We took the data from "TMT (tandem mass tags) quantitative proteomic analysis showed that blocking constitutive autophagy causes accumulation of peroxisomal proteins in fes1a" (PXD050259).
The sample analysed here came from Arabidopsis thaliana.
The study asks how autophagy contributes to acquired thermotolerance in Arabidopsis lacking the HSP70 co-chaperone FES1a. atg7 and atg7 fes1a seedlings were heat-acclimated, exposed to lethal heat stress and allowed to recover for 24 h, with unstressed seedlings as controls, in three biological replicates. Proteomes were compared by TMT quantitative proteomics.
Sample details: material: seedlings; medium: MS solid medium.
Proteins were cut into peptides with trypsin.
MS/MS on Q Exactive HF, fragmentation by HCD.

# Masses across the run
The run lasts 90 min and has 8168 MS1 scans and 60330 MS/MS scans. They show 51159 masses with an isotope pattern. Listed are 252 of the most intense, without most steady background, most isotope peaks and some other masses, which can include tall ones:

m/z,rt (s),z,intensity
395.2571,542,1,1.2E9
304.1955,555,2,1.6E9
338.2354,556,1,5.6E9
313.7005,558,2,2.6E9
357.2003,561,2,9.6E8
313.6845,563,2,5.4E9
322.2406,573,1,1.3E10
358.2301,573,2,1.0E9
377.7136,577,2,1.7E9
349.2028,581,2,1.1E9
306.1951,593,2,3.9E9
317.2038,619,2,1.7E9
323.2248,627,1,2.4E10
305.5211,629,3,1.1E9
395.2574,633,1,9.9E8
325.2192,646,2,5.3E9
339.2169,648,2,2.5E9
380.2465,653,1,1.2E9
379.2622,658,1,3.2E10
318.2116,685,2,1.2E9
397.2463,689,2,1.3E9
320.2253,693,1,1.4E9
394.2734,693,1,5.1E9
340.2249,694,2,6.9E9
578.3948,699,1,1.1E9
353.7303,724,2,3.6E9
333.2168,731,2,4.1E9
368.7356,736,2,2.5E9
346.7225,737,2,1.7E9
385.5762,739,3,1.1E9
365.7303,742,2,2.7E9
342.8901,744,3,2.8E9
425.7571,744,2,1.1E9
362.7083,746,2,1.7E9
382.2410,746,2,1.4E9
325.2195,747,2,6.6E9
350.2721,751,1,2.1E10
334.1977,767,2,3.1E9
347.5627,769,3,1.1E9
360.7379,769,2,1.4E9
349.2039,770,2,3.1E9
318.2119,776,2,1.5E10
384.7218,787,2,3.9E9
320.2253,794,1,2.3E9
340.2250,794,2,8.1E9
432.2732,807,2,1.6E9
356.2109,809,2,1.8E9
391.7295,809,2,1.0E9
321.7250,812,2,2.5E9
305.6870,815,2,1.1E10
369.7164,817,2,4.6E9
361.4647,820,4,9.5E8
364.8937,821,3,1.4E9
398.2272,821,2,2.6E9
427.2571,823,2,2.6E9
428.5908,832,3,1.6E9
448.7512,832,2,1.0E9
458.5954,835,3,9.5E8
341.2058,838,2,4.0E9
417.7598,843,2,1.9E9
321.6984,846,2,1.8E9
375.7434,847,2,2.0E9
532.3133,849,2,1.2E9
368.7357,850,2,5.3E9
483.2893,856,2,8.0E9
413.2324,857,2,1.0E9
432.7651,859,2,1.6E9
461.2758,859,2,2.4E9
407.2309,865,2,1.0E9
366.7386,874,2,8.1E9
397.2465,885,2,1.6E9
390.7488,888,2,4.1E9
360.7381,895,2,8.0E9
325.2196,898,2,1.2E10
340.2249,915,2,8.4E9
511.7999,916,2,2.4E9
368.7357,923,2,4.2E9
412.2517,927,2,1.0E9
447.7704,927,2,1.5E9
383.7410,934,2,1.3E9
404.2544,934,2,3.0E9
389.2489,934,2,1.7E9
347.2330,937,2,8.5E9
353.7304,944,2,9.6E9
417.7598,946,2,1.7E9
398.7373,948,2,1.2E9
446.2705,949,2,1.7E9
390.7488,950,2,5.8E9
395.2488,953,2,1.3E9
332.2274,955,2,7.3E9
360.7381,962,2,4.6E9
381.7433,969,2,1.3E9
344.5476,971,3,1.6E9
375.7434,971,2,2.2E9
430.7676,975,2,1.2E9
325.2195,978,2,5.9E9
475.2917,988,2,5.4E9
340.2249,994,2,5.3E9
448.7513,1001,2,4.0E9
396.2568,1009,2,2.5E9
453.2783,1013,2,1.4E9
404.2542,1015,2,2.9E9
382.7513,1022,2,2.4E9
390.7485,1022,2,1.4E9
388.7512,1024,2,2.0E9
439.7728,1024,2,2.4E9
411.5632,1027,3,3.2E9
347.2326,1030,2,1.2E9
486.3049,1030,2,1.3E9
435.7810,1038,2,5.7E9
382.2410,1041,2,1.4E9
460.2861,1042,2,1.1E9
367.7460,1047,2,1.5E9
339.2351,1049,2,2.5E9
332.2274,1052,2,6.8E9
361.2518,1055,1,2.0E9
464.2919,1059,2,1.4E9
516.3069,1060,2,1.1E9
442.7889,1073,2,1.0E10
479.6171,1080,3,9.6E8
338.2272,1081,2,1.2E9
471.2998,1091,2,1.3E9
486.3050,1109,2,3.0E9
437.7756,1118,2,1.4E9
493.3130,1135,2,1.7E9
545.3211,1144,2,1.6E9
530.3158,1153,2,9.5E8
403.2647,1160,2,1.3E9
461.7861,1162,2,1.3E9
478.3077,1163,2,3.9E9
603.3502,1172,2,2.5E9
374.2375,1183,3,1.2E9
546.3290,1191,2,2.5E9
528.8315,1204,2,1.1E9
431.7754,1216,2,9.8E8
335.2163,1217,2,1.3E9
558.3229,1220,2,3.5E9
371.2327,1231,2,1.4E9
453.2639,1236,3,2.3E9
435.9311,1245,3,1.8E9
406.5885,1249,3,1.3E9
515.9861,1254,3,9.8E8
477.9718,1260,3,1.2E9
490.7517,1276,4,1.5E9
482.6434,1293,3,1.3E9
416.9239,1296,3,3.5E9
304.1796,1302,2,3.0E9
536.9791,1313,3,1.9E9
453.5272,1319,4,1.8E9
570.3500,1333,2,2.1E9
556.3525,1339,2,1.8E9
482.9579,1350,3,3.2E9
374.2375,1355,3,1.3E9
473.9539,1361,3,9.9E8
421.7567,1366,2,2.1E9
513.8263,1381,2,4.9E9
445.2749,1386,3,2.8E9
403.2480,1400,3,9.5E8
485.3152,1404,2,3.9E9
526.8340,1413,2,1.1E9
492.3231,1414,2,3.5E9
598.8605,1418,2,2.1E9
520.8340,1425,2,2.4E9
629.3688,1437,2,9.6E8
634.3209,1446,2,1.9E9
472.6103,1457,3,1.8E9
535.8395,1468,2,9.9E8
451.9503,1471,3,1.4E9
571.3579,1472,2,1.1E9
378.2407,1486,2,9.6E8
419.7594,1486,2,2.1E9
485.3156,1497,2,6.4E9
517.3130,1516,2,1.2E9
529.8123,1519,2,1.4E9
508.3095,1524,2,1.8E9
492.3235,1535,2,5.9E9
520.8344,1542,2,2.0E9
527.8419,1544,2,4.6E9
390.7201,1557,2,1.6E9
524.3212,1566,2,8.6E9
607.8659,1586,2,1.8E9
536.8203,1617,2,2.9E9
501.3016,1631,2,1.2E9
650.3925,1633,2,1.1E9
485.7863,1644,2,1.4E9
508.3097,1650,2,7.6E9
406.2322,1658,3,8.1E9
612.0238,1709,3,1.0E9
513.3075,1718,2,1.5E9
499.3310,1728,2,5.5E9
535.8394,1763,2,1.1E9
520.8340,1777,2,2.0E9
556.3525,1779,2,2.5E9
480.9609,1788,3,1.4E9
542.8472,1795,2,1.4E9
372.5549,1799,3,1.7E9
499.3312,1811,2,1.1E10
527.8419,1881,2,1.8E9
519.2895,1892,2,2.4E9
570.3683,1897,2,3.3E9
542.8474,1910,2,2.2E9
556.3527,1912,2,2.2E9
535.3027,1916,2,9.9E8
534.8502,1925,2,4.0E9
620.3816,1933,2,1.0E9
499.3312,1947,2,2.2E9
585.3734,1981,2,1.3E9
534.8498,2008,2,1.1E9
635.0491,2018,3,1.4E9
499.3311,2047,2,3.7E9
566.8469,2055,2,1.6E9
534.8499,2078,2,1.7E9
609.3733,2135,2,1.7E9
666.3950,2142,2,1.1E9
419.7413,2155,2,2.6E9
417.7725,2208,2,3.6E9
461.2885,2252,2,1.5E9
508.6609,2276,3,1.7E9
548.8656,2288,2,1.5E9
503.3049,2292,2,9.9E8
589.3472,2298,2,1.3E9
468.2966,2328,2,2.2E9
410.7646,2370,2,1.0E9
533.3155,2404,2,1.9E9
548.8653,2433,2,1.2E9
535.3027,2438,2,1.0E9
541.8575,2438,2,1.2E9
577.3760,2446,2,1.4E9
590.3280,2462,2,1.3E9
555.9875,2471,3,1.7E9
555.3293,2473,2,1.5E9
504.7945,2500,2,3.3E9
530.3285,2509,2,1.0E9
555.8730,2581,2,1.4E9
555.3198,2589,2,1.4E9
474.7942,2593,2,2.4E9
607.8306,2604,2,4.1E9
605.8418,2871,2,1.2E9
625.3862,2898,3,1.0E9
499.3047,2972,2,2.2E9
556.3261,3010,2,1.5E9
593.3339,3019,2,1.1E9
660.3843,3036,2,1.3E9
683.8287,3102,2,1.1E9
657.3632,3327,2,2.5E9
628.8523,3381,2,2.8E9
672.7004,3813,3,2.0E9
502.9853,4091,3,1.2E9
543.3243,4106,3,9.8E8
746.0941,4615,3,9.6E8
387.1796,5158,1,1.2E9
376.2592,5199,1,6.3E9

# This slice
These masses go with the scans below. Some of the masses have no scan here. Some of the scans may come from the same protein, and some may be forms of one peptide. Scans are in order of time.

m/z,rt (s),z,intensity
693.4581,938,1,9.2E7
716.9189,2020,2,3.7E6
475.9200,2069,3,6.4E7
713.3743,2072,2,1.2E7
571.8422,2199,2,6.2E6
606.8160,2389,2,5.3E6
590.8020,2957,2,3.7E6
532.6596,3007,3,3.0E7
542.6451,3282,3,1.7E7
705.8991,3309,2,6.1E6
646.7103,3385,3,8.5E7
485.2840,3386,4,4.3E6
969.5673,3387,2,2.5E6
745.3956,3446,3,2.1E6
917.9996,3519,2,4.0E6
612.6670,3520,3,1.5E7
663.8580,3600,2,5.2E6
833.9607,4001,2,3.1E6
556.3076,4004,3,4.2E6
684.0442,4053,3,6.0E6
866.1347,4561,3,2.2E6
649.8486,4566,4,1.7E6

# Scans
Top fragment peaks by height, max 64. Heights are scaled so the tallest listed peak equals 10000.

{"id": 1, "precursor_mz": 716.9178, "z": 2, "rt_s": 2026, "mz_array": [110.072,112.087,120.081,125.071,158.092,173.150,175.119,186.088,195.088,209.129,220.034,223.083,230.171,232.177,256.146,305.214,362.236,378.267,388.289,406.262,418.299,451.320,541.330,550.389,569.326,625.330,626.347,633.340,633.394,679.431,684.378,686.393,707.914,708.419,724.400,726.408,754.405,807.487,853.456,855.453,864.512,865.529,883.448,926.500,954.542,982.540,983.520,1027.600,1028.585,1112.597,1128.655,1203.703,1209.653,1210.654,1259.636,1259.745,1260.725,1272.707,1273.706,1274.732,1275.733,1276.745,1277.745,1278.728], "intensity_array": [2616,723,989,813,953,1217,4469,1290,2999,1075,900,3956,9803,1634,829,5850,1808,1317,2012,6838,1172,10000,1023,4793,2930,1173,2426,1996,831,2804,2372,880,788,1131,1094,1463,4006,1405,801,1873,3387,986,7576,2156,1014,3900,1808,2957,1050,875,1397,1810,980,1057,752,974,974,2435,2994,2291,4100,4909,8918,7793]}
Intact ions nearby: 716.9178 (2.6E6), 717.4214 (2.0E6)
Plausible peptides:
1. [+304.2071]-TYGQEVK[+304.2071], probability 99%
Protein: Chorismate mutase 1, chloroplastic (CM1, P42738)
Ions assigned: [(451.320, "y1+ +K[+304.2071]"), (550.389, "y2+ +V"), (679.431, "y3+ +E"), (807.487, "y4+ +Q"), (864.512, "y5+ +G"), (406.262, "b1+ +[+304.2071]-T"), (569.326, "b2+ +Y"), (626.347, "b3+ +G"), (754.405, "b4+ +Q"), (883.448, "b5+ +E"), (378.267, "a1+"), (541.330, "a2+"), (726.408, "a4+"), (855.453, "a5+"), (707.914, "precursor-H2O++"), (305.214, "cleaved tag"), (708.419, "precursor-H2O++ isotope")]

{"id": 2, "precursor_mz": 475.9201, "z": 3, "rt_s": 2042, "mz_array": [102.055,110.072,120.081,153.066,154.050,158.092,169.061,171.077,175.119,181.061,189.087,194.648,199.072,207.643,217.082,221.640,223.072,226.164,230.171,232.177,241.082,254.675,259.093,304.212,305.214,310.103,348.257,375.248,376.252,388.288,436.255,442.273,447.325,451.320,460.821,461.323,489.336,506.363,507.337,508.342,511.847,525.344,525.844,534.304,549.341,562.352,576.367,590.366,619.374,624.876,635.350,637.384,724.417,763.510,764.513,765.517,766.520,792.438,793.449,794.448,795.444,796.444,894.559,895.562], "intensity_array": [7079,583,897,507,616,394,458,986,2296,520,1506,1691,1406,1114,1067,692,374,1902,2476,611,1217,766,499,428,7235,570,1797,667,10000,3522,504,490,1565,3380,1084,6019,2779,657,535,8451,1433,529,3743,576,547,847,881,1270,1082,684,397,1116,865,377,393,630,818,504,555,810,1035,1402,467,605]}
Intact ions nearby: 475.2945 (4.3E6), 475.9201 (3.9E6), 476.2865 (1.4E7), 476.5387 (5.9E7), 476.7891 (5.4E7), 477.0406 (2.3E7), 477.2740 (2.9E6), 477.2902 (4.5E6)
Plausible peptides:
1. [+304.2071]-HSFDTPVYR, probability 90%
Protein: V-type proton ATPase subunit C (VHA-C, Q9SDS7)
Ions assigned: [(175.119, "y1+ +R"), (534.304, "y4+ +PVY"), (635.350, "y5+ +T"), (442.273, "b1+ +[+304.2071]-H"), (221.640, "b1++"), (158.092, "y1-NH3+"), (110.072, "H immonium"), (120.081, "F immonium"), (305.214, "cleaved tag")]

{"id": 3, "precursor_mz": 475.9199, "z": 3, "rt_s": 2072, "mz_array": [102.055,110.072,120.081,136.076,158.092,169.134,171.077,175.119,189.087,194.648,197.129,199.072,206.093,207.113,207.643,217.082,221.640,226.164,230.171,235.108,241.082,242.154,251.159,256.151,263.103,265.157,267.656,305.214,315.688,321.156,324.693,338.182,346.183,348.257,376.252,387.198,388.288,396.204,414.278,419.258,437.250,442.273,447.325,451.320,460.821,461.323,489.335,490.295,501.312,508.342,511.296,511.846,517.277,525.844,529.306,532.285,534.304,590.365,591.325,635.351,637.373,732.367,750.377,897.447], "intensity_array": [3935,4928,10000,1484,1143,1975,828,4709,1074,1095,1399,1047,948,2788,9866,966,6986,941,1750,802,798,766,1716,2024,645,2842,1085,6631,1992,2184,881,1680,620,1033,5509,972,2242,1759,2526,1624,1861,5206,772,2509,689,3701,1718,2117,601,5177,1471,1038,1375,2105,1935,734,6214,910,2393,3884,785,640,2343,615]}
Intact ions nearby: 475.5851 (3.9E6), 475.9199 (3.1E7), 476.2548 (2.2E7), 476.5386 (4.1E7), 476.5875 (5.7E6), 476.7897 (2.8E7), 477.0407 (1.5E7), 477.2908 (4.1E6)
Same precursor as scan 2. The peaks in common include scan 2's b1+, b1++, y1+, y4+ and y5+.
Plausible peptides:
1. [+304.2071]-HSFDTPVYR, probability 99%
Protein: V-type proton ATPase subunit C (VHA-C, Q9SDS7)
Ions assigned: [(175.119, "y1+ +R"), (338.182, "y2+ +Y"), (437.250, "y3+ +V"), (534.304, "y4+ +P"), (267.656, "y4++"), (635.351, "y5+ +T"), (750.377, "y6+ +D"), (897.447, "y7+ +F"), (442.273, "b1+ +[+304.2071]-H"), (221.640, "b1++"), (529.306, "b2+ +S"), (265.157, "b2++"), (396.204, "b4++ +FD"), (158.092, "y1-NH3+"), (321.156, "y2-NH3+"), (517.277, "y4-NH3+"), (732.367, "y6-H2O+"), (511.296, "b2-H2O+"), (256.151, "b2-H2O++"), (387.198, "b4-H2O++"), (414.278, "a1+"), (501.312, "a2+"), (169.134, "internal PV-CO"), (189.087, "internal DT-CO"), (197.129, "internal PV"), (199.072, "internal DT-H2O"), (207.113, "internal SF-CO"), (217.082, "internal DT"), (235.108, "internal SF"), (263.103, "internal FD"), (110.072, "H immonium"), (120.081, "F immonium"), (136.076, "Y immonium"), (305.214, "cleaved tag")]

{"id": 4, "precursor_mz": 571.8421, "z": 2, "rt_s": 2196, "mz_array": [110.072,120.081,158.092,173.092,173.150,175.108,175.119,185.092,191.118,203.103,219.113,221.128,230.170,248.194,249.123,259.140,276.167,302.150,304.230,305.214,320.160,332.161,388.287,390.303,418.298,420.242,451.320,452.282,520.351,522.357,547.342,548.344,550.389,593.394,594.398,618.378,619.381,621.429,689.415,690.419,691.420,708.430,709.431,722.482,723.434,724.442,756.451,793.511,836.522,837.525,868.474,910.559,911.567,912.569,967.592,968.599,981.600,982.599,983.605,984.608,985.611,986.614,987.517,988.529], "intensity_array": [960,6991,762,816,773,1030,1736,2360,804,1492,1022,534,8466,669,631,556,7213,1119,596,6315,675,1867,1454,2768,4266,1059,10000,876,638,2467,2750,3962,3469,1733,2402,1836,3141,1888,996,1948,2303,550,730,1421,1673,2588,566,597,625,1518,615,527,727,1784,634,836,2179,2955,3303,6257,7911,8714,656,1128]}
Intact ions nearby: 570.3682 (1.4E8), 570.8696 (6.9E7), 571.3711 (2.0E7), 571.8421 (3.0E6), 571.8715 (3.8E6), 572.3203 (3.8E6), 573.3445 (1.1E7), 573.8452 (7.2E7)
Plausible peptides:
1. TTFATAVK[+304.2071], probability 99%
Protein: Protein PLASTID TRANSCRIPTIONALLY ACTIVE 14 (PTAC14, Q84JF5)
Ions assigned: [(451.320, "y1+ +K[+304.2071]"), (550.389, "y2+ +V"), (621.429, "y3+ +A"), (793.511, "y5+ +AT"), (203.103, "b2+ +TT"), (185.092, "b2-H2O+"), (332.161, "b3-H2O+"), (175.108, "a2+"), (302.150, "internal TFA-H2O"), (320.160, "internal TFA"), (120.081, "F immonium"), (305.214, "cleaved tag")]

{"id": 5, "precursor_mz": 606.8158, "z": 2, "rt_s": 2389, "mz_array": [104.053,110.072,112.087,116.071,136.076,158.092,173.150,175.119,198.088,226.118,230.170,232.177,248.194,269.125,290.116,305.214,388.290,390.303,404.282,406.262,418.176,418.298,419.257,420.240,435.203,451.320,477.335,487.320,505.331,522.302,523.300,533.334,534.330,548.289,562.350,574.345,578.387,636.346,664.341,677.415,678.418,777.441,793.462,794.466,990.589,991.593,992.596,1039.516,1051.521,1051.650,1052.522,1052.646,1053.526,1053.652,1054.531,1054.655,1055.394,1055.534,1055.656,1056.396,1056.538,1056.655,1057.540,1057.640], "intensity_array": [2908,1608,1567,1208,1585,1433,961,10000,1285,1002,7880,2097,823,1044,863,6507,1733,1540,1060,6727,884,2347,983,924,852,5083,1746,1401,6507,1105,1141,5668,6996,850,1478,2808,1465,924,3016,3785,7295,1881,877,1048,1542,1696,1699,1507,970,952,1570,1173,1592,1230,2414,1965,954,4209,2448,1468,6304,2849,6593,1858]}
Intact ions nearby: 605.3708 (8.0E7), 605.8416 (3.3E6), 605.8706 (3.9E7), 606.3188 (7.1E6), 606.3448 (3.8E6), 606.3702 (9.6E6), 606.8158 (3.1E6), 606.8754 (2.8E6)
Plausible peptides: none found

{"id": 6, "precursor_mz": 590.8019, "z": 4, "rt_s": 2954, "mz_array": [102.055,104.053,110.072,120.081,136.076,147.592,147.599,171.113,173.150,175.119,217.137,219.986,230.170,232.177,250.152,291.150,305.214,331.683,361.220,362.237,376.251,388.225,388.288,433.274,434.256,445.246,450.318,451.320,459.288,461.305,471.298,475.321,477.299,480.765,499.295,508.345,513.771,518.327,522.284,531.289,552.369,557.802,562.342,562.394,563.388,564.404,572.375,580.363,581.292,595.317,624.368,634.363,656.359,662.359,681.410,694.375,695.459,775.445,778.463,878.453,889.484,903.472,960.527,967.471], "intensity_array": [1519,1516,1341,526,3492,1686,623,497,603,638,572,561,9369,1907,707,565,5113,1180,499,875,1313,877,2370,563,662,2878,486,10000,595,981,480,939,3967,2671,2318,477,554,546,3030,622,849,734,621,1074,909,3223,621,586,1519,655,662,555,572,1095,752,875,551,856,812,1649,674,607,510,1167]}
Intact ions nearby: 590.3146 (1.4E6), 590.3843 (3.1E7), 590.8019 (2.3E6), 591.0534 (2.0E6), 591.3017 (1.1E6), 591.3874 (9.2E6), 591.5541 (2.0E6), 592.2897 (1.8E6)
Plausible peptides: no confident match

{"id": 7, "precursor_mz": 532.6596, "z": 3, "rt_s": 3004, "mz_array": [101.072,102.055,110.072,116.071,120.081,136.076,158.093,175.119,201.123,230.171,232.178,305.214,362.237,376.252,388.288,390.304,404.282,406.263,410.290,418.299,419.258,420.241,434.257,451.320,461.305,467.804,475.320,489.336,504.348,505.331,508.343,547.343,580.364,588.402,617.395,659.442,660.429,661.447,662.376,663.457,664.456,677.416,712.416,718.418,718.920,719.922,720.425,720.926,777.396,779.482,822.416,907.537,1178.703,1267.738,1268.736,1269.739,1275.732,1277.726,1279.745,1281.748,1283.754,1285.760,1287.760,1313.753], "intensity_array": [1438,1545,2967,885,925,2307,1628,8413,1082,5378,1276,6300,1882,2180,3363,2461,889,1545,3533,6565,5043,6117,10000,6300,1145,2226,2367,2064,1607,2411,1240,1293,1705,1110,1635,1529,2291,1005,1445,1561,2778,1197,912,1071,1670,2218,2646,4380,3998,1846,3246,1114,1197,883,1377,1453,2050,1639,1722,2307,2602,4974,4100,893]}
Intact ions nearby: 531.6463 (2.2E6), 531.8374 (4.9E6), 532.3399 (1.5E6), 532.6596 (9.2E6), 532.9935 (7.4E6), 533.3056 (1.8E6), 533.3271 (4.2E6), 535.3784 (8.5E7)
Plausible peptides:
1. [+304.2071]-IEDDLK[+304.2071]VR, probability 99%
Protein: V-type proton ATPase subunit C (VHA-C, Q9SDS7)
Ions assigned: [(175.119, "y1+ +R"), (410.290, "y4++ +LK[+304.2071]V"), (467.804, "y5++ +D"), (418.299, "b1+ +[+304.2071]-I"), (547.343, "b2+ +E"), (777.396, "b4+ +DD"), (158.093, "y1-NH3+"), (390.304, "a1+"), (102.055, "E immonium"), (305.214, "cleaved tag")]

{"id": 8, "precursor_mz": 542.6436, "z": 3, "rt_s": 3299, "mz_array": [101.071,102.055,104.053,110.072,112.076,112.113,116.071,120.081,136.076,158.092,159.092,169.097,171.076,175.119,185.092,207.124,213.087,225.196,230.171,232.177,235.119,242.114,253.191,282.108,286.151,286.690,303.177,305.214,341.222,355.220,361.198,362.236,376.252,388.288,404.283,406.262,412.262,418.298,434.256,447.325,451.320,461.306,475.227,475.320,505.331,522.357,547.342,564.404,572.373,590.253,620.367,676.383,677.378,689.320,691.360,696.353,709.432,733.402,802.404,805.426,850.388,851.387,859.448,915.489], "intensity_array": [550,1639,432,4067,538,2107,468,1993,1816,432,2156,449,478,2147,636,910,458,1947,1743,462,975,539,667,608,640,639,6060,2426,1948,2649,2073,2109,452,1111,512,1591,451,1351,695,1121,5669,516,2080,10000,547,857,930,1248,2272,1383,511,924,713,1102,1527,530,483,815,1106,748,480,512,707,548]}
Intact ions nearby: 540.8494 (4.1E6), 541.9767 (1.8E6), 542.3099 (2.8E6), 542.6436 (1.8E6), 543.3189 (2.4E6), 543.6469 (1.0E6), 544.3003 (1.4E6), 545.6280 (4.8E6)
Plausible peptides: unidentified

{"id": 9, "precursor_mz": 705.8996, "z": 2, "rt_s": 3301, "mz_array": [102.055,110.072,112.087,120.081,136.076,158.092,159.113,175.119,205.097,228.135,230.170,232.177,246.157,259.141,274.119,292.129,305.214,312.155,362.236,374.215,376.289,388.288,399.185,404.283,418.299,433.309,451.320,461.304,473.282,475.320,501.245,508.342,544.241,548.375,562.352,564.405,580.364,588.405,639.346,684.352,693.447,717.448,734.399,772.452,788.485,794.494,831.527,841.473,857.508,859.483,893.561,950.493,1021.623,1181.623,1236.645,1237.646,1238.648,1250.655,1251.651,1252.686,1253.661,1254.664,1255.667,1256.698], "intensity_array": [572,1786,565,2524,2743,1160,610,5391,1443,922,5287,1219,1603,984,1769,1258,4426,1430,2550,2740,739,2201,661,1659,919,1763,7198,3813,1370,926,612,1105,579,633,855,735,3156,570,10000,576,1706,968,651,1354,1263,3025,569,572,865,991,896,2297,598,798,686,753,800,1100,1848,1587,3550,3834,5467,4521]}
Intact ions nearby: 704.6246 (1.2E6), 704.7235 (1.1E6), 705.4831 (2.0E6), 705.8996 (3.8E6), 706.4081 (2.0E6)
Plausible peptides:
1. [+304.2071]-GVPVDSYLTR, probability 99%
Protein: V-type proton ATPase subunit C (VHA-C, Q9SDS7)
Ions assigned: [(175.119, "y1+ +R"), (639.346, "y5+"), (950.493, "y8+ +PVD"), (362.236, "b1+ +[+304.2071]-G"), (461.304, "b2+ +V"), (772.452, "b5+ +PVD"), (859.483, "b6+ +S"), (158.092, "y1-NH3+"), (259.141, "y2-NH3+"), (841.473, "b6-H2O+"), (433.309, "a2+"), (312.155, "internal PVD"), (399.185, "internal PVDS"), (112.087, "R-NH3 immonium"), (136.076, "Y immonium"), (305.214, "cleaved tag")]

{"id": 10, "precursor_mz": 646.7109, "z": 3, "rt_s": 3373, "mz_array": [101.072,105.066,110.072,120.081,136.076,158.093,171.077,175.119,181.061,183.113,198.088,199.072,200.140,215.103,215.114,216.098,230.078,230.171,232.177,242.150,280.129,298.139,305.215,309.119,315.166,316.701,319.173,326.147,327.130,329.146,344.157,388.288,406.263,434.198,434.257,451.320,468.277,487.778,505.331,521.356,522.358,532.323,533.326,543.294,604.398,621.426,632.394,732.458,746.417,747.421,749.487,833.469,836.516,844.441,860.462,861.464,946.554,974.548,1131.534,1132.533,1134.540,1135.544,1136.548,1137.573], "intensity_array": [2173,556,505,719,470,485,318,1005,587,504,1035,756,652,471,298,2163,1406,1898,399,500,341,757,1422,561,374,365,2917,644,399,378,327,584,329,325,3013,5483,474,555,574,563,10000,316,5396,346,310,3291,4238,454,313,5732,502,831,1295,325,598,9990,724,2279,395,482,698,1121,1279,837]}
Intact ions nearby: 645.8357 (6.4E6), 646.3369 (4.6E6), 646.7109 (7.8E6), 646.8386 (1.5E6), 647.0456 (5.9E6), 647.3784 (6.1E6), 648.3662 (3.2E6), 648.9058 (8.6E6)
Plausible peptides:
1. [+304.2071]-EVVDNIQSQVAK[+304.2071], probability 99%
Protein: V-type proton ATPase subunit C (VHA-C, Q9SDS7)
Ions assigned: [(451.320, "y1+ +K[+304.2071]"), (522.358, "y2+ +A"), (621.426, "y3+ +V"), (749.487, "y4+ +Q"), (836.516, "y5+ +S"), (434.257, "b1+ +[+304.2071]-E"), (533.326, "b2+ +V"), (632.394, "b3+ +V"), (747.421, "b4+ +D"), (861.464, "b5+ +N"), (974.548, "b6+ +I"), (732.458, "y4-NH3+"), (844.441, "b5-NH3+"), (406.263, "a1+"), (505.331, "a2+"), (604.398, "a3+"), (833.469, "a5+"), (946.554, "a6+"), (198.088, "internal QS-H2O"), (215.103, "internal VD"), (216.098, "internal QS"), (230.078, "internal DN"), (242.150, "internal IQ"), (315.166, "internal SQV"), (326.147, "internal QSQ-H2O"), (329.146, "internal VDN"), (344.157, "internal QSQ"), (101.072, "Q immonium"), (305.215, "cleaved tag")]

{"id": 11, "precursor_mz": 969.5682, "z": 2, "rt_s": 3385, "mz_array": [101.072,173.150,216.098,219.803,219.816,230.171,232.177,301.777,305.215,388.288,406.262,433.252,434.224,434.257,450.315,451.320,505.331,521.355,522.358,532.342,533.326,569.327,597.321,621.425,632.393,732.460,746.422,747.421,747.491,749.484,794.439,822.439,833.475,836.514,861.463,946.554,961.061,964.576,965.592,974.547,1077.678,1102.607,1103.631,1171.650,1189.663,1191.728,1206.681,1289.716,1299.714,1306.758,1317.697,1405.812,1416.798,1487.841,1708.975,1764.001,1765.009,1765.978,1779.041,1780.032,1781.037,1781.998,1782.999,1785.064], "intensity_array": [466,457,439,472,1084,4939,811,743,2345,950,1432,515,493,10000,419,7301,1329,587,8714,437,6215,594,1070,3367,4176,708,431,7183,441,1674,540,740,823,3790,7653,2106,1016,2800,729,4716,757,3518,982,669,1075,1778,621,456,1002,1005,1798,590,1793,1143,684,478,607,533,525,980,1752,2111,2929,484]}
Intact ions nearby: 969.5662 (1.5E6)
Same neutral mass as scan 10, at another charge and at about the same time. Shared peaks include scan 10's b4+, b5+, b6+, y1+, y2+, y3+, y4+ and y5+.
Plausible peptides:
1. [+304.2071]-EVVDNIQSQVAK[+304.2071], probability 90%
Protein: V-type proton ATPase subunit C (VHA-C, Q9SDS7)
Ions assigned: [(451.320, "y1+ +K[+304.2071]"), (522.358, "y2+ +A"), (621.425, "y3+ +V"), (749.484, "y4+ +Q"), (836.514, "y5+ +S"), (964.576, "y6+ +Q"), (434.257, "b1+ +[+304.2071]-E"), (533.326, "b2+ +V"), (632.393, "b3+ +V"), (747.421, "b4+ +D"), (861.463, "b5+ +N"), (974.547, "b6+ +I"), (1102.607, "b7+ +Q"), (1317.697, "b9+ +SQ"), (732.460, "y4-NH3+"), (1487.841, "y11-NH3+"), (406.262, "a1+"), (505.331, "a2+"), (946.554, "a6+"), (216.098, "internal QS"), (101.072, "Q immonium"), (305.215, "cleaved tag")]

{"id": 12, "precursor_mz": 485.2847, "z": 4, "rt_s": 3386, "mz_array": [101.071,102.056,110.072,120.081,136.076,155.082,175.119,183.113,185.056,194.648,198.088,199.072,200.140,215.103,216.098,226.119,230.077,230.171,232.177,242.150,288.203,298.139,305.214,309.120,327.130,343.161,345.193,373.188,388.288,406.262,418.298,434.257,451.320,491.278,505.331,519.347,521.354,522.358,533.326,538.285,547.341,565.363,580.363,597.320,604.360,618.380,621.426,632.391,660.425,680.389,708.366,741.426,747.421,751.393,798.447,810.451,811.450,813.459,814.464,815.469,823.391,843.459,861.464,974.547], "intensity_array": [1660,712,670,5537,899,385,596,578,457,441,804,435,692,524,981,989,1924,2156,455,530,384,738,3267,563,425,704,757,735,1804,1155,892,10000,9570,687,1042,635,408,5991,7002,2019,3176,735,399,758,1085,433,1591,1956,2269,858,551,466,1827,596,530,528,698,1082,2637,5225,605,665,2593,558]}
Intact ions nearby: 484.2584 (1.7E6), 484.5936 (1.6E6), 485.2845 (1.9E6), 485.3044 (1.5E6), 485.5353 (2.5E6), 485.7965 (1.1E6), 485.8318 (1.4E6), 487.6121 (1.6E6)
The same neutral mass as scan 10, in a different charge state and at about the same time. The peaks in common include scan 10's b2+, b3+, b4+, b5+, b6+, y1+, y2+ and y3+.
Plausible peptides:
1. [+304.2071]-EVVDNIQSQVAK[+304.2071], probability 99%
Protein: V-type proton ATPase subunit C (VHA-C, Q9SDS7)
Ions assigned: [(451.320, "y1+ +K[+304.2071]"), (522.358, "y2+ +A"), (621.426, "y3+ +V"), (434.257, "b1+ +[+304.2071]-E"), (533.326, "b2+ +V"), (632.391, "b3+ +V"), (747.421, "b4+ +D"), (861.464, "b5+ +N"), (974.547, "b6+ +I"), (843.459, "b5-H2O+"), (406.262, "a1+"), (505.331, "a2+"), (198.088, "internal QS-H2O"), (215.103, "internal VD"), (216.098, "internal QS"), (230.077, "internal DN"), (242.150, "internal IQ"), (343.161, "internal DNI"), (101.071, "Q immonium"), (102.056, "E immonium"), (305.214, "cleaved tag")]

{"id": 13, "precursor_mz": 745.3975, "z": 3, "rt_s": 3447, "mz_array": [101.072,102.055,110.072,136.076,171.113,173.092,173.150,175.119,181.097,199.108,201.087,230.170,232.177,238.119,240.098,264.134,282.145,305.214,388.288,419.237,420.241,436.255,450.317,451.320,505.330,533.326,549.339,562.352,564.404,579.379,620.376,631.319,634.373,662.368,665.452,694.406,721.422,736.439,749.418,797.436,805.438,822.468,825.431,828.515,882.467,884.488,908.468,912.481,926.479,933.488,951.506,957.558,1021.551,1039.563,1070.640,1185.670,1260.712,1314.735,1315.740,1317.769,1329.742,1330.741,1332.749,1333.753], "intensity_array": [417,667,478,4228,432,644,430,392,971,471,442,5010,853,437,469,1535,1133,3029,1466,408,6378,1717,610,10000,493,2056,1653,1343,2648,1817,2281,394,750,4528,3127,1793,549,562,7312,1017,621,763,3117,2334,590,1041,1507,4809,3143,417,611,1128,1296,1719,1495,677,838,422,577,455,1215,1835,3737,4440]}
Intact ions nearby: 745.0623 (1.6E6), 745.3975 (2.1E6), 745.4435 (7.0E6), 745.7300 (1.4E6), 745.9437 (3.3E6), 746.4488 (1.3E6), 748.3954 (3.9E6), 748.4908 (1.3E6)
Plausible peptides:
1. [+304.2071]-MLAEYPTTAEQDQK[+304.2071] selected as M+1, probability 99%
Protein: Protein PLASTID TRANSCRIPTIONALLY ACTIVE 14 (PTAC14, Q84JF5)
Ions assigned: [(451.320, "y1+ +K[+304.2071]"), (579.379, "y2+ +Q"), (694.406, "y3+ +D"), (822.468, "y4+ +Q"), (951.506, "y5+ +E"), (436.255, "b1+ +[+304.2071]-M"), (549.339, "b2+ +L"), (620.376, "b3+ +A"), (749.418, "b4+ +E"), (912.481, "b5+ +Y"), (562.352, "y2-NH3+"), (805.438, "y4-NH3+"), (933.488, "y5-H2O+"), (721.422, "a4+"), (884.488, "a5+"), (101.072, "Q immonium"), (102.055, "E immonium"), (136.076, "Y immonium"), (305.214, "cleaved tag")]

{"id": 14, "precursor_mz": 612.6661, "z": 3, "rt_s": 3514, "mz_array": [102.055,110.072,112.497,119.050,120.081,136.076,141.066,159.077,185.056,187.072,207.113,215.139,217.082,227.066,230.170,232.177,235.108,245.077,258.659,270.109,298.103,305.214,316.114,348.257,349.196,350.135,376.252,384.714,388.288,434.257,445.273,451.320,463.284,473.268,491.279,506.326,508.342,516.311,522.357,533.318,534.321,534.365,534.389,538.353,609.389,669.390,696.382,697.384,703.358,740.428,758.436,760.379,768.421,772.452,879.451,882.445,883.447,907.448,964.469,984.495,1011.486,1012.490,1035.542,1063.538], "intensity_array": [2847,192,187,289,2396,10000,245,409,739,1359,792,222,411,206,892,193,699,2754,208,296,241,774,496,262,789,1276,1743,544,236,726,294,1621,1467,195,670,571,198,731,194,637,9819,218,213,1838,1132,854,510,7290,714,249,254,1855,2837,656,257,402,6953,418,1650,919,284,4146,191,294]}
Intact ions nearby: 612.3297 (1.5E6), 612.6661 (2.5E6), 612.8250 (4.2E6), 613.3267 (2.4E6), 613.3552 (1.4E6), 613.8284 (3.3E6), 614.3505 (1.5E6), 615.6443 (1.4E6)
Plausible peptides:
1. [+304.2071]-EGPDGFGVYASK[+304.2071] selected as M+1, probability 99%
Protein: Protein PLASTID TRANSCRIPTIONALLY ACTIVE 14 (PTAC14, Q84JF5)
Ions assigned: [(451.320, "y1+ +K[+304.2071]"), (538.353, "y2+ +S"), (609.389, "y3+ +A"), (772.452, "y4+ +Y"), (434.257, "b1+ +[+304.2071]-E"), (491.279, "b2+ +G"), (703.358, "b4+ +PD"), (760.379, "b5+ +G"), (907.448, "b6+ +F"), (964.469, "b7+ +G"), (1063.538, "b8+ +V"), (473.268, "b2-H2O+"), (463.284, "a2+"), (879.451, "a6+"), (1035.542, "a8+"), (270.109, "internal GPD"), (102.055, "E immonium"), (120.081, "F immonium"), (136.076, "Y immonium"), (305.214, "cleaved tag")]

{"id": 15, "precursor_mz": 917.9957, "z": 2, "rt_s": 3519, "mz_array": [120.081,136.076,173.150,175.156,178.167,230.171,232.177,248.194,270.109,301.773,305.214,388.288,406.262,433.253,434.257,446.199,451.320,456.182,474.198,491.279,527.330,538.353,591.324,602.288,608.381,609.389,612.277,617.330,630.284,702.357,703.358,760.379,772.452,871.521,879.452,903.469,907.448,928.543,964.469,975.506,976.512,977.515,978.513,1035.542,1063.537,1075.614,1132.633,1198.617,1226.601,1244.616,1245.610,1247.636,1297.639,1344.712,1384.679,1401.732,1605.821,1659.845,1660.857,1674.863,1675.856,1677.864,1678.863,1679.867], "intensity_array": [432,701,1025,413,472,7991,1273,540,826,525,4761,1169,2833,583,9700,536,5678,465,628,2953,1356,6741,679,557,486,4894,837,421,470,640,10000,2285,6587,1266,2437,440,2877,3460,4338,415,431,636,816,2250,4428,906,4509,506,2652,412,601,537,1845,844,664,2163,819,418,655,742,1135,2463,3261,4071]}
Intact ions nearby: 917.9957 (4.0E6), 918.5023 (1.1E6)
Plausible peptides:
1. [+304.2071]-EGPDGFGVYASK[+304.2071], probability 99%
Protein: Protein PLASTID TRANSCRIPTIONALLY ACTIVE 14 (PTAC14, Q84JF5)
Ions assigned: [(451.320, "y1+ +K[+304.2071]"), (538.353, "y2+ +S"), (609.389, "y3+ +A"), (772.452, "y4+ +Y"), (871.521, "y5+ +V"), (928.543, "y6+ +G"), (1075.614, "y7+ +F"), (1132.633, "y8+ +G"), (1344.712, "y10+ +PD"), (1401.732, "y11+ +G"), (434.257, "b1+ +[+304.2071]-E"), (491.279, "b2+ +G"), (703.358, "b4+ +PD"), (760.379, "b5+ +G"), (907.448, "b6+ +F"), (964.469, "b7+ +G"), (1063.537, "b8+ +V"), (1226.601, "b9+ +Y"), (1297.639, "b10+ +A"), (1384.679, "b11+ +S"), (406.262, "a1+"), (879.452, "a6+"), (1035.542, "a8+"), (270.109, "internal GPD"), (474.198, "internal PDGFG"), (120.081, "F immonium"), (136.076, "Y immonium"), (305.214, "cleaved tag")]

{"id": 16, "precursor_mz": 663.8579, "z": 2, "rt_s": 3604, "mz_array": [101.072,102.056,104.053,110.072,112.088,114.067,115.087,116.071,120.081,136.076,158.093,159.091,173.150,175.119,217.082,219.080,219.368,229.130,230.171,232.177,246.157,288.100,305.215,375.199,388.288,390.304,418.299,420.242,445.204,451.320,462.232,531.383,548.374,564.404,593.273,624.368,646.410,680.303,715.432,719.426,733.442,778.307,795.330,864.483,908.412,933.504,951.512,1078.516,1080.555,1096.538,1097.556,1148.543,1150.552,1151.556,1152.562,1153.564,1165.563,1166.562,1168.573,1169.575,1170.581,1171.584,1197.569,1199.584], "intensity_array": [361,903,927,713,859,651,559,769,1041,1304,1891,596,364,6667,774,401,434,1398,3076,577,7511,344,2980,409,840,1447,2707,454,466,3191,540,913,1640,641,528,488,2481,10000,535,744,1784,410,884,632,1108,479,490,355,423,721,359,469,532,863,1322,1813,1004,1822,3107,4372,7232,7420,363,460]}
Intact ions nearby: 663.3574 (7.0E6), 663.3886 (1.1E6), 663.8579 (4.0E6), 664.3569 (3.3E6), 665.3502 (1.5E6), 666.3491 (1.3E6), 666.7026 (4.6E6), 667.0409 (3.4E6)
Plausible peptides:
1. [+304.2071]-LLDSMSEAR selected as M+1, probability 99%
Protein: Protein PLASTID TRANSCRIPTIONALLY ACTIVE 14 (PTAC14, Q84JF5)
Ions assigned: [(175.119, "y1+ +R"), (246.157, "y2+ +A"), (375.199, "y3+ +E"), (462.232, "y4+ +S"), (593.273, "y5+ +M"), (680.303, "y6+ +S"), (795.330, "y7+ +D"), (908.412, "y8+ +L"), (418.299, "b1+ +[+304.2071]-L"), (531.383, "b2+ +L"), (646.410, "b3+ +D"), (733.442, "b4+ +S"), (864.483, "b5+ +M"), (951.512, "b6+ +S"), (1080.555, "b7+ +E"), (158.093, "y1-NH3+"), (229.130, "y2-NH3+"), (445.204, "y4-NH3+"), (778.307, "y7-NH3+"), (715.432, "b4-H2O+"), (933.504, "b6-H2O+"), (390.304, "a1+"), (217.082, "internal SE"), (219.080, "internal SM"), (102.056, "E immonium"), (104.053, "M immonium"), (112.088, "R-NH3 immonium"), (305.215, "cleaved tag")]

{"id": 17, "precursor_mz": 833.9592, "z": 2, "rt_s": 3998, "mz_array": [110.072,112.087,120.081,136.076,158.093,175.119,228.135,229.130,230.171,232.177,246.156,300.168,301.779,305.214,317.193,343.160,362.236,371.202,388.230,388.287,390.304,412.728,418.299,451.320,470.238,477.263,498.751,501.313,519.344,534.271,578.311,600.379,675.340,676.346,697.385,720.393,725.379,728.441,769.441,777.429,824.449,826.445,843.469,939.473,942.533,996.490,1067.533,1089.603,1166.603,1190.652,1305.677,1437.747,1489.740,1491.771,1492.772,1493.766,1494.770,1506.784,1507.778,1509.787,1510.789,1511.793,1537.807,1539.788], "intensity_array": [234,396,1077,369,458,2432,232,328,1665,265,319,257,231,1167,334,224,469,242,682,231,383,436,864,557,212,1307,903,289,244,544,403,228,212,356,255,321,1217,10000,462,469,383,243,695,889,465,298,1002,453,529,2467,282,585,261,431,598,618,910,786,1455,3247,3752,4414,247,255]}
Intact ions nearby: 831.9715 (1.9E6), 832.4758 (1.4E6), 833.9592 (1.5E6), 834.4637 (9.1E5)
Plausible peptides:
1. [+304.2071]-GDTFVDGAVIAAAR, probability 99%
Protein: Protein PLASTID TRANSCRIPTIONALLY ACTIVE 14 (PTAC14, Q84JF5)
Ions assigned: [(175.119, "y1+ +R"), (246.156, "y2+ +A"), (317.193, "y3+ +A"), (388.230, "y4+ +A"), (501.313, "y5+ +I"), (600.379, "y6+ +V"), (728.441, "y8+ +GA"), (843.469, "y9+ +D"), (942.533, "y10+ +V"), (1089.603, "y11+ +F"), (1190.652, "y12+ +T"), (1305.677, "y13+ +D"), (362.236, "b1+ +[+304.2071]-G"), (477.263, "b2+ +D"), (578.311, "b3+ +T"), (725.379, "b4+ +F"), (824.449, "b5+ +V"), (939.473, "b6+ +D"), (996.490, "b7+ +G"), (1067.533, "b8+ +A"), (1166.603, "b9+ +V"), (158.093, "y1-NH3+"), (229.130, "y2-NH3+"), (300.168, "y3-NH3+"), (371.202, "y4-NH3+"), (826.445, "y9-NH3+"), (697.385, "a4+"), (228.135, "internal GAV"), (343.160, "internal VDGA"), (112.087, "R-NH3 immonium"), (120.081, "F immonium"), (305.214, "cleaved tag")]

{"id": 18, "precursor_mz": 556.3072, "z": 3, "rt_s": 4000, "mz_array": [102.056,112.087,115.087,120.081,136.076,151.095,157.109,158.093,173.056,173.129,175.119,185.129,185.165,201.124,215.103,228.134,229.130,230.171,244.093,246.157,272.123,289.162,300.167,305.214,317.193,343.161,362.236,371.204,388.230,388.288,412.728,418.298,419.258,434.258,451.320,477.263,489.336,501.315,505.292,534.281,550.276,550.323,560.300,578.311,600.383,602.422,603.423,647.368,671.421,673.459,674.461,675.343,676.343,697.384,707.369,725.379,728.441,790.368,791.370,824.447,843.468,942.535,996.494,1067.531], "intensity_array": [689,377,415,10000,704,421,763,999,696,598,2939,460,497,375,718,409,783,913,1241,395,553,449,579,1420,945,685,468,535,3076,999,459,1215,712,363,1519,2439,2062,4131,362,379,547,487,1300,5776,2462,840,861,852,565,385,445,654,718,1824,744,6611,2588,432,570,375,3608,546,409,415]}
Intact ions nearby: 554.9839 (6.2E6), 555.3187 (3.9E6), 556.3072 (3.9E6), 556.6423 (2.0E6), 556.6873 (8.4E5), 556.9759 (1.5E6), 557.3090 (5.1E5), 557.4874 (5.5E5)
Same neutral mass as scan 17, at another charge and at about the same time. Shared peaks include scan 17's y2+, y3+, y4+, y5+, y6+, y8+, y9+ and y10+.
Plausible peptides:
1. [+304.2071]-GDTFVDGAVIAAAR, probability 99%
Protein: Protein PLASTID TRANSCRIPTIONALLY ACTIVE 14 (PTAC14, Q84JF5)
Ions assigned: [(175.119, "y1+ +R"), (246.157, "y2+ +A"), (317.193, "y3+ +A"), (388.230, "y4+ +A"), (501.315, "y5+ +I"), (600.383, "y6+ +V"), (671.421, "y7+ +A"), (728.441, "y8+ +G"), (843.468, "y9+ +D"), (942.535, "y10+ +V"), (362.236, "b1+ +[+304.2071]-G"), (477.263, "b2+ +D"), (578.311, "b3+ +T"), (725.379, "b4+ +F"), (824.447, "b5+ +V"), (996.494, "b7+ +DG"), (1067.531, "b8+ +A"), (157.109, "y1-H2O+"), (158.093, "y1-NH3+"), (229.130, "y2-NH3+"), (300.167, "y3-NH3+"), (371.204, "y4-NH3+"), (560.300, "b3-H2O+"), (707.369, "b4-H2O+"), (697.384, "a4+"), (173.056, "internal DG"), (185.129, "internal IA"), (215.103, "internal VD"), (228.134, "internal GAV"), (244.093, "internal DGA"), (272.123, "internal VDG"), (343.161, "internal VDGA"), (112.087, "R-NH3 immonium"), (120.081, "F immonium"), (305.214, "cleaved tag")]
Apparently also in the isolation window: [+304.2071]-IAIASLDGTEVGGR/3 at m/z 554.98, with y3+ 289.162, b2+ 489.336, b3+ 602.422, b4+ 673.459, y7+ 675.343, y8+ 790.368

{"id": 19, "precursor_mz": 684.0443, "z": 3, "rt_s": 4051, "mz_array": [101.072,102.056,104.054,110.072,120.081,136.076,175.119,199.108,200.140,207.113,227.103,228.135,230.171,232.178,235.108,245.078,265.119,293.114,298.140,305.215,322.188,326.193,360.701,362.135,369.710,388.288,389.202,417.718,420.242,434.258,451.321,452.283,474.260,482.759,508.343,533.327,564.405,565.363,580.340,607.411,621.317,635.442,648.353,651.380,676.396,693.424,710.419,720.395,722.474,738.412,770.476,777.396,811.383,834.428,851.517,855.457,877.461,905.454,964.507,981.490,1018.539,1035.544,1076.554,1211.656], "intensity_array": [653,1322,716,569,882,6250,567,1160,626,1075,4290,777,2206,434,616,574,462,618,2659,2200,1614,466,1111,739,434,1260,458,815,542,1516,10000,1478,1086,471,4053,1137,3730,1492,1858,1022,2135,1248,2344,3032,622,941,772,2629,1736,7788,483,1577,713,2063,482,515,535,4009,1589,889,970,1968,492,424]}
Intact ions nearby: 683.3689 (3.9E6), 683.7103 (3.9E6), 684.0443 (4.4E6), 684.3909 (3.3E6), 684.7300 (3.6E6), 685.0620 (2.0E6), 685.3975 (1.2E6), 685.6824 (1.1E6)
Plausible peptides:
1. [+304.2071]-FQASPEAYESAIK[+304.2071] selected as M+1, probability 99%
Protein: Chorismate mutase 1, chloroplastic (CM1, P42738)
Ions assigned: [(451.321, "y1+ +K[+304.2071]"), (564.405, "y2+ +I"), (635.442, "y3+ +A"), (722.474, "y4+ +S"), (851.517, "y5+ +E"), (452.283, "b1+ +[+304.2071]-F"), (580.340, "b2+ +Q"), (651.380, "b3+ +A"), (738.412, "b4+ +S"), (964.507, "b6+ +PE"), (1035.544, "b7+ +A"), (720.395, "b4-H2O+"), (710.419, "a4+"), (199.108, "internal PE-CO"), (207.113, "internal AY-CO"), (227.103, "internal PE"), (235.108, "internal AY"), (265.119, "internal YE-CO"), (293.114, "internal YE"), (298.140, "internal PEA"), (101.072, "Q immonium"), (102.056, "E immonium"), (120.081, "F immonium"), (136.076, "Y immonium"), (305.215, "cleaved tag")]

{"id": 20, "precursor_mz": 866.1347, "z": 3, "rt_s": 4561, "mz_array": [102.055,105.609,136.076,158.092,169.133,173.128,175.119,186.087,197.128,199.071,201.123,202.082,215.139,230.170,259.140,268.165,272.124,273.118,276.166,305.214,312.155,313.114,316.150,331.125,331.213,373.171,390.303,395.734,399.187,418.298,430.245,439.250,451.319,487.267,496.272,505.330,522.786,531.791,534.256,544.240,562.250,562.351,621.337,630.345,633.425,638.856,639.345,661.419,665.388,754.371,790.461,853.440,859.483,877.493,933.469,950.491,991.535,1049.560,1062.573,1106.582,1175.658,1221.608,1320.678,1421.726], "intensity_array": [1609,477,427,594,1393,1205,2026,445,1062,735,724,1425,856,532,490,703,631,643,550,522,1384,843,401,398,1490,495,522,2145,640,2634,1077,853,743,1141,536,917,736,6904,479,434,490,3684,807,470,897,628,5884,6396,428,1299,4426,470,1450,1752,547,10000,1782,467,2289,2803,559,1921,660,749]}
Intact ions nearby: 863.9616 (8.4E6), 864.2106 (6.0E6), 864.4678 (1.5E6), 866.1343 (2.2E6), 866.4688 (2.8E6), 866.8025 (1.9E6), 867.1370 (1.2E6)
Compared with scan 9, this peptide measures about 1185.60 Da heavier. Shared peaks include that scan's y1+, y5+ and y8+.
Plausible peptides:
1. [+304.2071]-ISGVESNALTVDGVPVDSYLTR, probability 99%
Protein: V-type proton ATPase subunit C (VHA-C, Q9SDS7)
Ions assigned: [(175.119, "y1+ +R"), (276.166, "y2+ +T"), (639.345, "y5+ +SYL"), (754.371, "y6+ +D"), (853.440, "y7+ +V"), (950.491, "y8+ +P"), (1049.560, "y9+ +V"), (1106.582, "y10+ +G"), (1221.608, "y11+ +D"), (1320.678, "y12+ +V"), (1421.726, "y13+ +T"), (418.298, "b1+ +[+304.2071]-I"), (505.330, "b2+ +S"), (562.351, "b3+ +G"), (661.419, "b4+ +V"), (790.461, "b5+ +E"), (877.493, "b6+ +S"), (991.535, "b7+ +N"), (1062.573, "b8+ +A"), (1175.658, "b9+ +L"), (158.092, "y1-NH3+"), (259.140, "y2-NH3+"), (621.337, "y5-H2O+"), (933.469, "y8-NH3+"), (859.483, "b6-H2O+"), (390.303, "a1+"), (633.425, "a4+"), (169.133, "internal VP-CO"), (173.128, "internal TV-CO"), (186.087, "internal NA"), (197.128, "internal VP"), (201.123, "internal TV"), (202.082, "internal SN"), (215.139, "internal LT"), (272.124, "internal VDG"), (273.118, "internal SNA"), (312.155, "internal PVD"), (313.114, "internal ESN-H2O"), (316.150, "internal VES"), (331.125, "internal ESN"), (373.171, "internal SGVE"), (399.187, "internal PVDS"), (562.250, "internal PVDSY"), (102.055, "E immonium"), (136.076, "Y immonium"), (305.214, "cleaved tag")]

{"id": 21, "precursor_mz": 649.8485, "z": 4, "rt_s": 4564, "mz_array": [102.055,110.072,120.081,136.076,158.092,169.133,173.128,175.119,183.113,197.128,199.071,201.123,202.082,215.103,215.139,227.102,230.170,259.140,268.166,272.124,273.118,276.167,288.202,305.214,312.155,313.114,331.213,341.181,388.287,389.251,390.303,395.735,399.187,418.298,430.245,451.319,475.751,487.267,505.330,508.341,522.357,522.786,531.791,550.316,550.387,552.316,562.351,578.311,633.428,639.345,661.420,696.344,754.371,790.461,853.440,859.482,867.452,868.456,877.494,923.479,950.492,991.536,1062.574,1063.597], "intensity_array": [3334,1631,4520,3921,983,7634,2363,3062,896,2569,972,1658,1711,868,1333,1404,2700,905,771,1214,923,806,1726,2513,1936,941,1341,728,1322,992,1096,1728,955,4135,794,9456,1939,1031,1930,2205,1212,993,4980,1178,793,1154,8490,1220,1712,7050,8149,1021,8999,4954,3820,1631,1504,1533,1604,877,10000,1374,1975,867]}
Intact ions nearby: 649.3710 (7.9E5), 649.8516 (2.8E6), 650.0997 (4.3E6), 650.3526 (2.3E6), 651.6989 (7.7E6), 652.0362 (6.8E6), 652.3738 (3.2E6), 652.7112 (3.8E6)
The same neutral mass as scan 20, at another charge and at about the same time. Shared peaks include scan 20's b7+, b8+, y1+, y2+, y5+, y6+, y7+ and y8+.
Plausible peptides:
1. [+304.2071]-ISGVESNALTVDGVPVDSYLTR, probability 99%
Protein: V-type proton ATPase subunit C (VHA-C, Q9SDS7)
Ions assigned: [(175.119, "y1+ +R"), (276.167, "y2+ +T"), (389.251, "y3+ +L"), (552.316, "y4+ +Y"), (639.345, "y5+ +S"), (754.371, "y6+ +D"), (853.440, "y7+ +V"), (950.492, "y8+ +P"), (475.751, "y8++"), (418.298, "b1+ +[+304.2071]-I"), (505.330, "b2+ +S"), (562.351, "b3+ +G"), (661.420, "b4+ +V"), (790.461, "b5+ +E"), (877.494, "b6+ +S"), (991.536, "b7+ +N"), (1062.574, "b8+ +A"), (158.092, "y1-NH3+"), (259.140, "y2-NH3+"), (859.482, "b6-H2O+"), (390.303, "a1+"), (633.428, "a4+"), (169.133, "internal VP-CO"), (173.128, "internal TV-CO"), (183.113, "internal TV-H2O"), (197.128, "internal VP"), (201.123, "internal TV"), (202.082, "internal SN"), (215.103, "internal VD"), (215.139, "internal LT"), (272.124, "internal VDG"), (273.118, "internal SNA"), (312.155, "internal PVD"), (399.187, "internal PVDS"), (102.055, "E immonium"), (136.076, "Y immonium"), (305.214, "cleaved tag")]

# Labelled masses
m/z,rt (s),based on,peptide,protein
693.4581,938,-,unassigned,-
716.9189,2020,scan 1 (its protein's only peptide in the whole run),[+304.2071]-TYGQEVK[+304.2071],CM1 (rests on one peptide)
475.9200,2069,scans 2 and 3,[+304.2071]-HSFDTPVYR,VHA-C
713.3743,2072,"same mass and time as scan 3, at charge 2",[+304.2071]-HSFDTPVYR,VHA-C
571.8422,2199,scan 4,TTFATAVK[+304.2071],PTAC14
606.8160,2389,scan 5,unassigned,-
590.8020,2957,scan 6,unassigned,-
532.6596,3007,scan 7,[+304.2071]-IEDDLK[+304.2071]VR,VHA-C
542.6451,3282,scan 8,unassigned,-
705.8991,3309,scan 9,[+304.2071]-GVPVDSYLTR,VHA-C
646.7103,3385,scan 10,[+304.2071]-EVVDNIQSQVAK[+304.2071],VHA-C
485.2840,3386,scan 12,[+304.2071]-EVVDNIQSQVAK[+304.2071],VHA-C
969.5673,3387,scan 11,[+304.2071]-EVVDNIQSQVAK[+304.2071],VHA-C
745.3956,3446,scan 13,[+304.2071]-MLAEYPTTAEQDQK[+304.2071] selected as M+1,PTAC14
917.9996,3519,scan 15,[+304.2071]-EGPDGFGVYASK[+304.2071],PTAC14
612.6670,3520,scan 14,[+304.2071]-EGPDGFGVYASK[+304.2071] selected as M+1,PTAC14
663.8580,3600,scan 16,[+304.2071]-LLDSMSEAR selected as M+1,PTAC14
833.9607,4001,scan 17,[+304.2071]-GDTFVDGAVIAAAR,PTAC14
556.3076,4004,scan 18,[+304.2071]-GDTFVDGAVIAAAR,PTAC14
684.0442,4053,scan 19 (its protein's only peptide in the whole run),[+304.2071]-FQASPEAYESAIK[+304.2071] selected as M+1,CM1 (rests on one peptide)
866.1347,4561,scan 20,[+304.2071]-ISGVESNALTVDGVPVDSYLTR,VHA-C
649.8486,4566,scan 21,[+304.2071]-ISGVESNALTVDGVPVDSYLTR,VHA-C

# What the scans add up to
- Scans 1 and 19: 2 peptides of Chorismate mutase 1, chloroplastic (CM1, P42738). These scans cover residues 241-253 and 283-289 of its 340 residues.
- Scans 2, 3, 7, 9, 10, 11, 12, 20 and 21: 5 peptides of V-type proton ATPase subunit C (VHA-C, Q9SDS7). These scans cover residues 30-38, 83-104 and 120-139 of its 375 residues.
- Scans 4, 13, 14, 15, 16, 17 and 18: 5 peptides of Protein PLASTID TRANSCRIPTIONALLY ACTIVE 14 (PTAC14, Q84JF5). These scans cover residues 97-108, 384-397 and 428-458 of its 483 residues.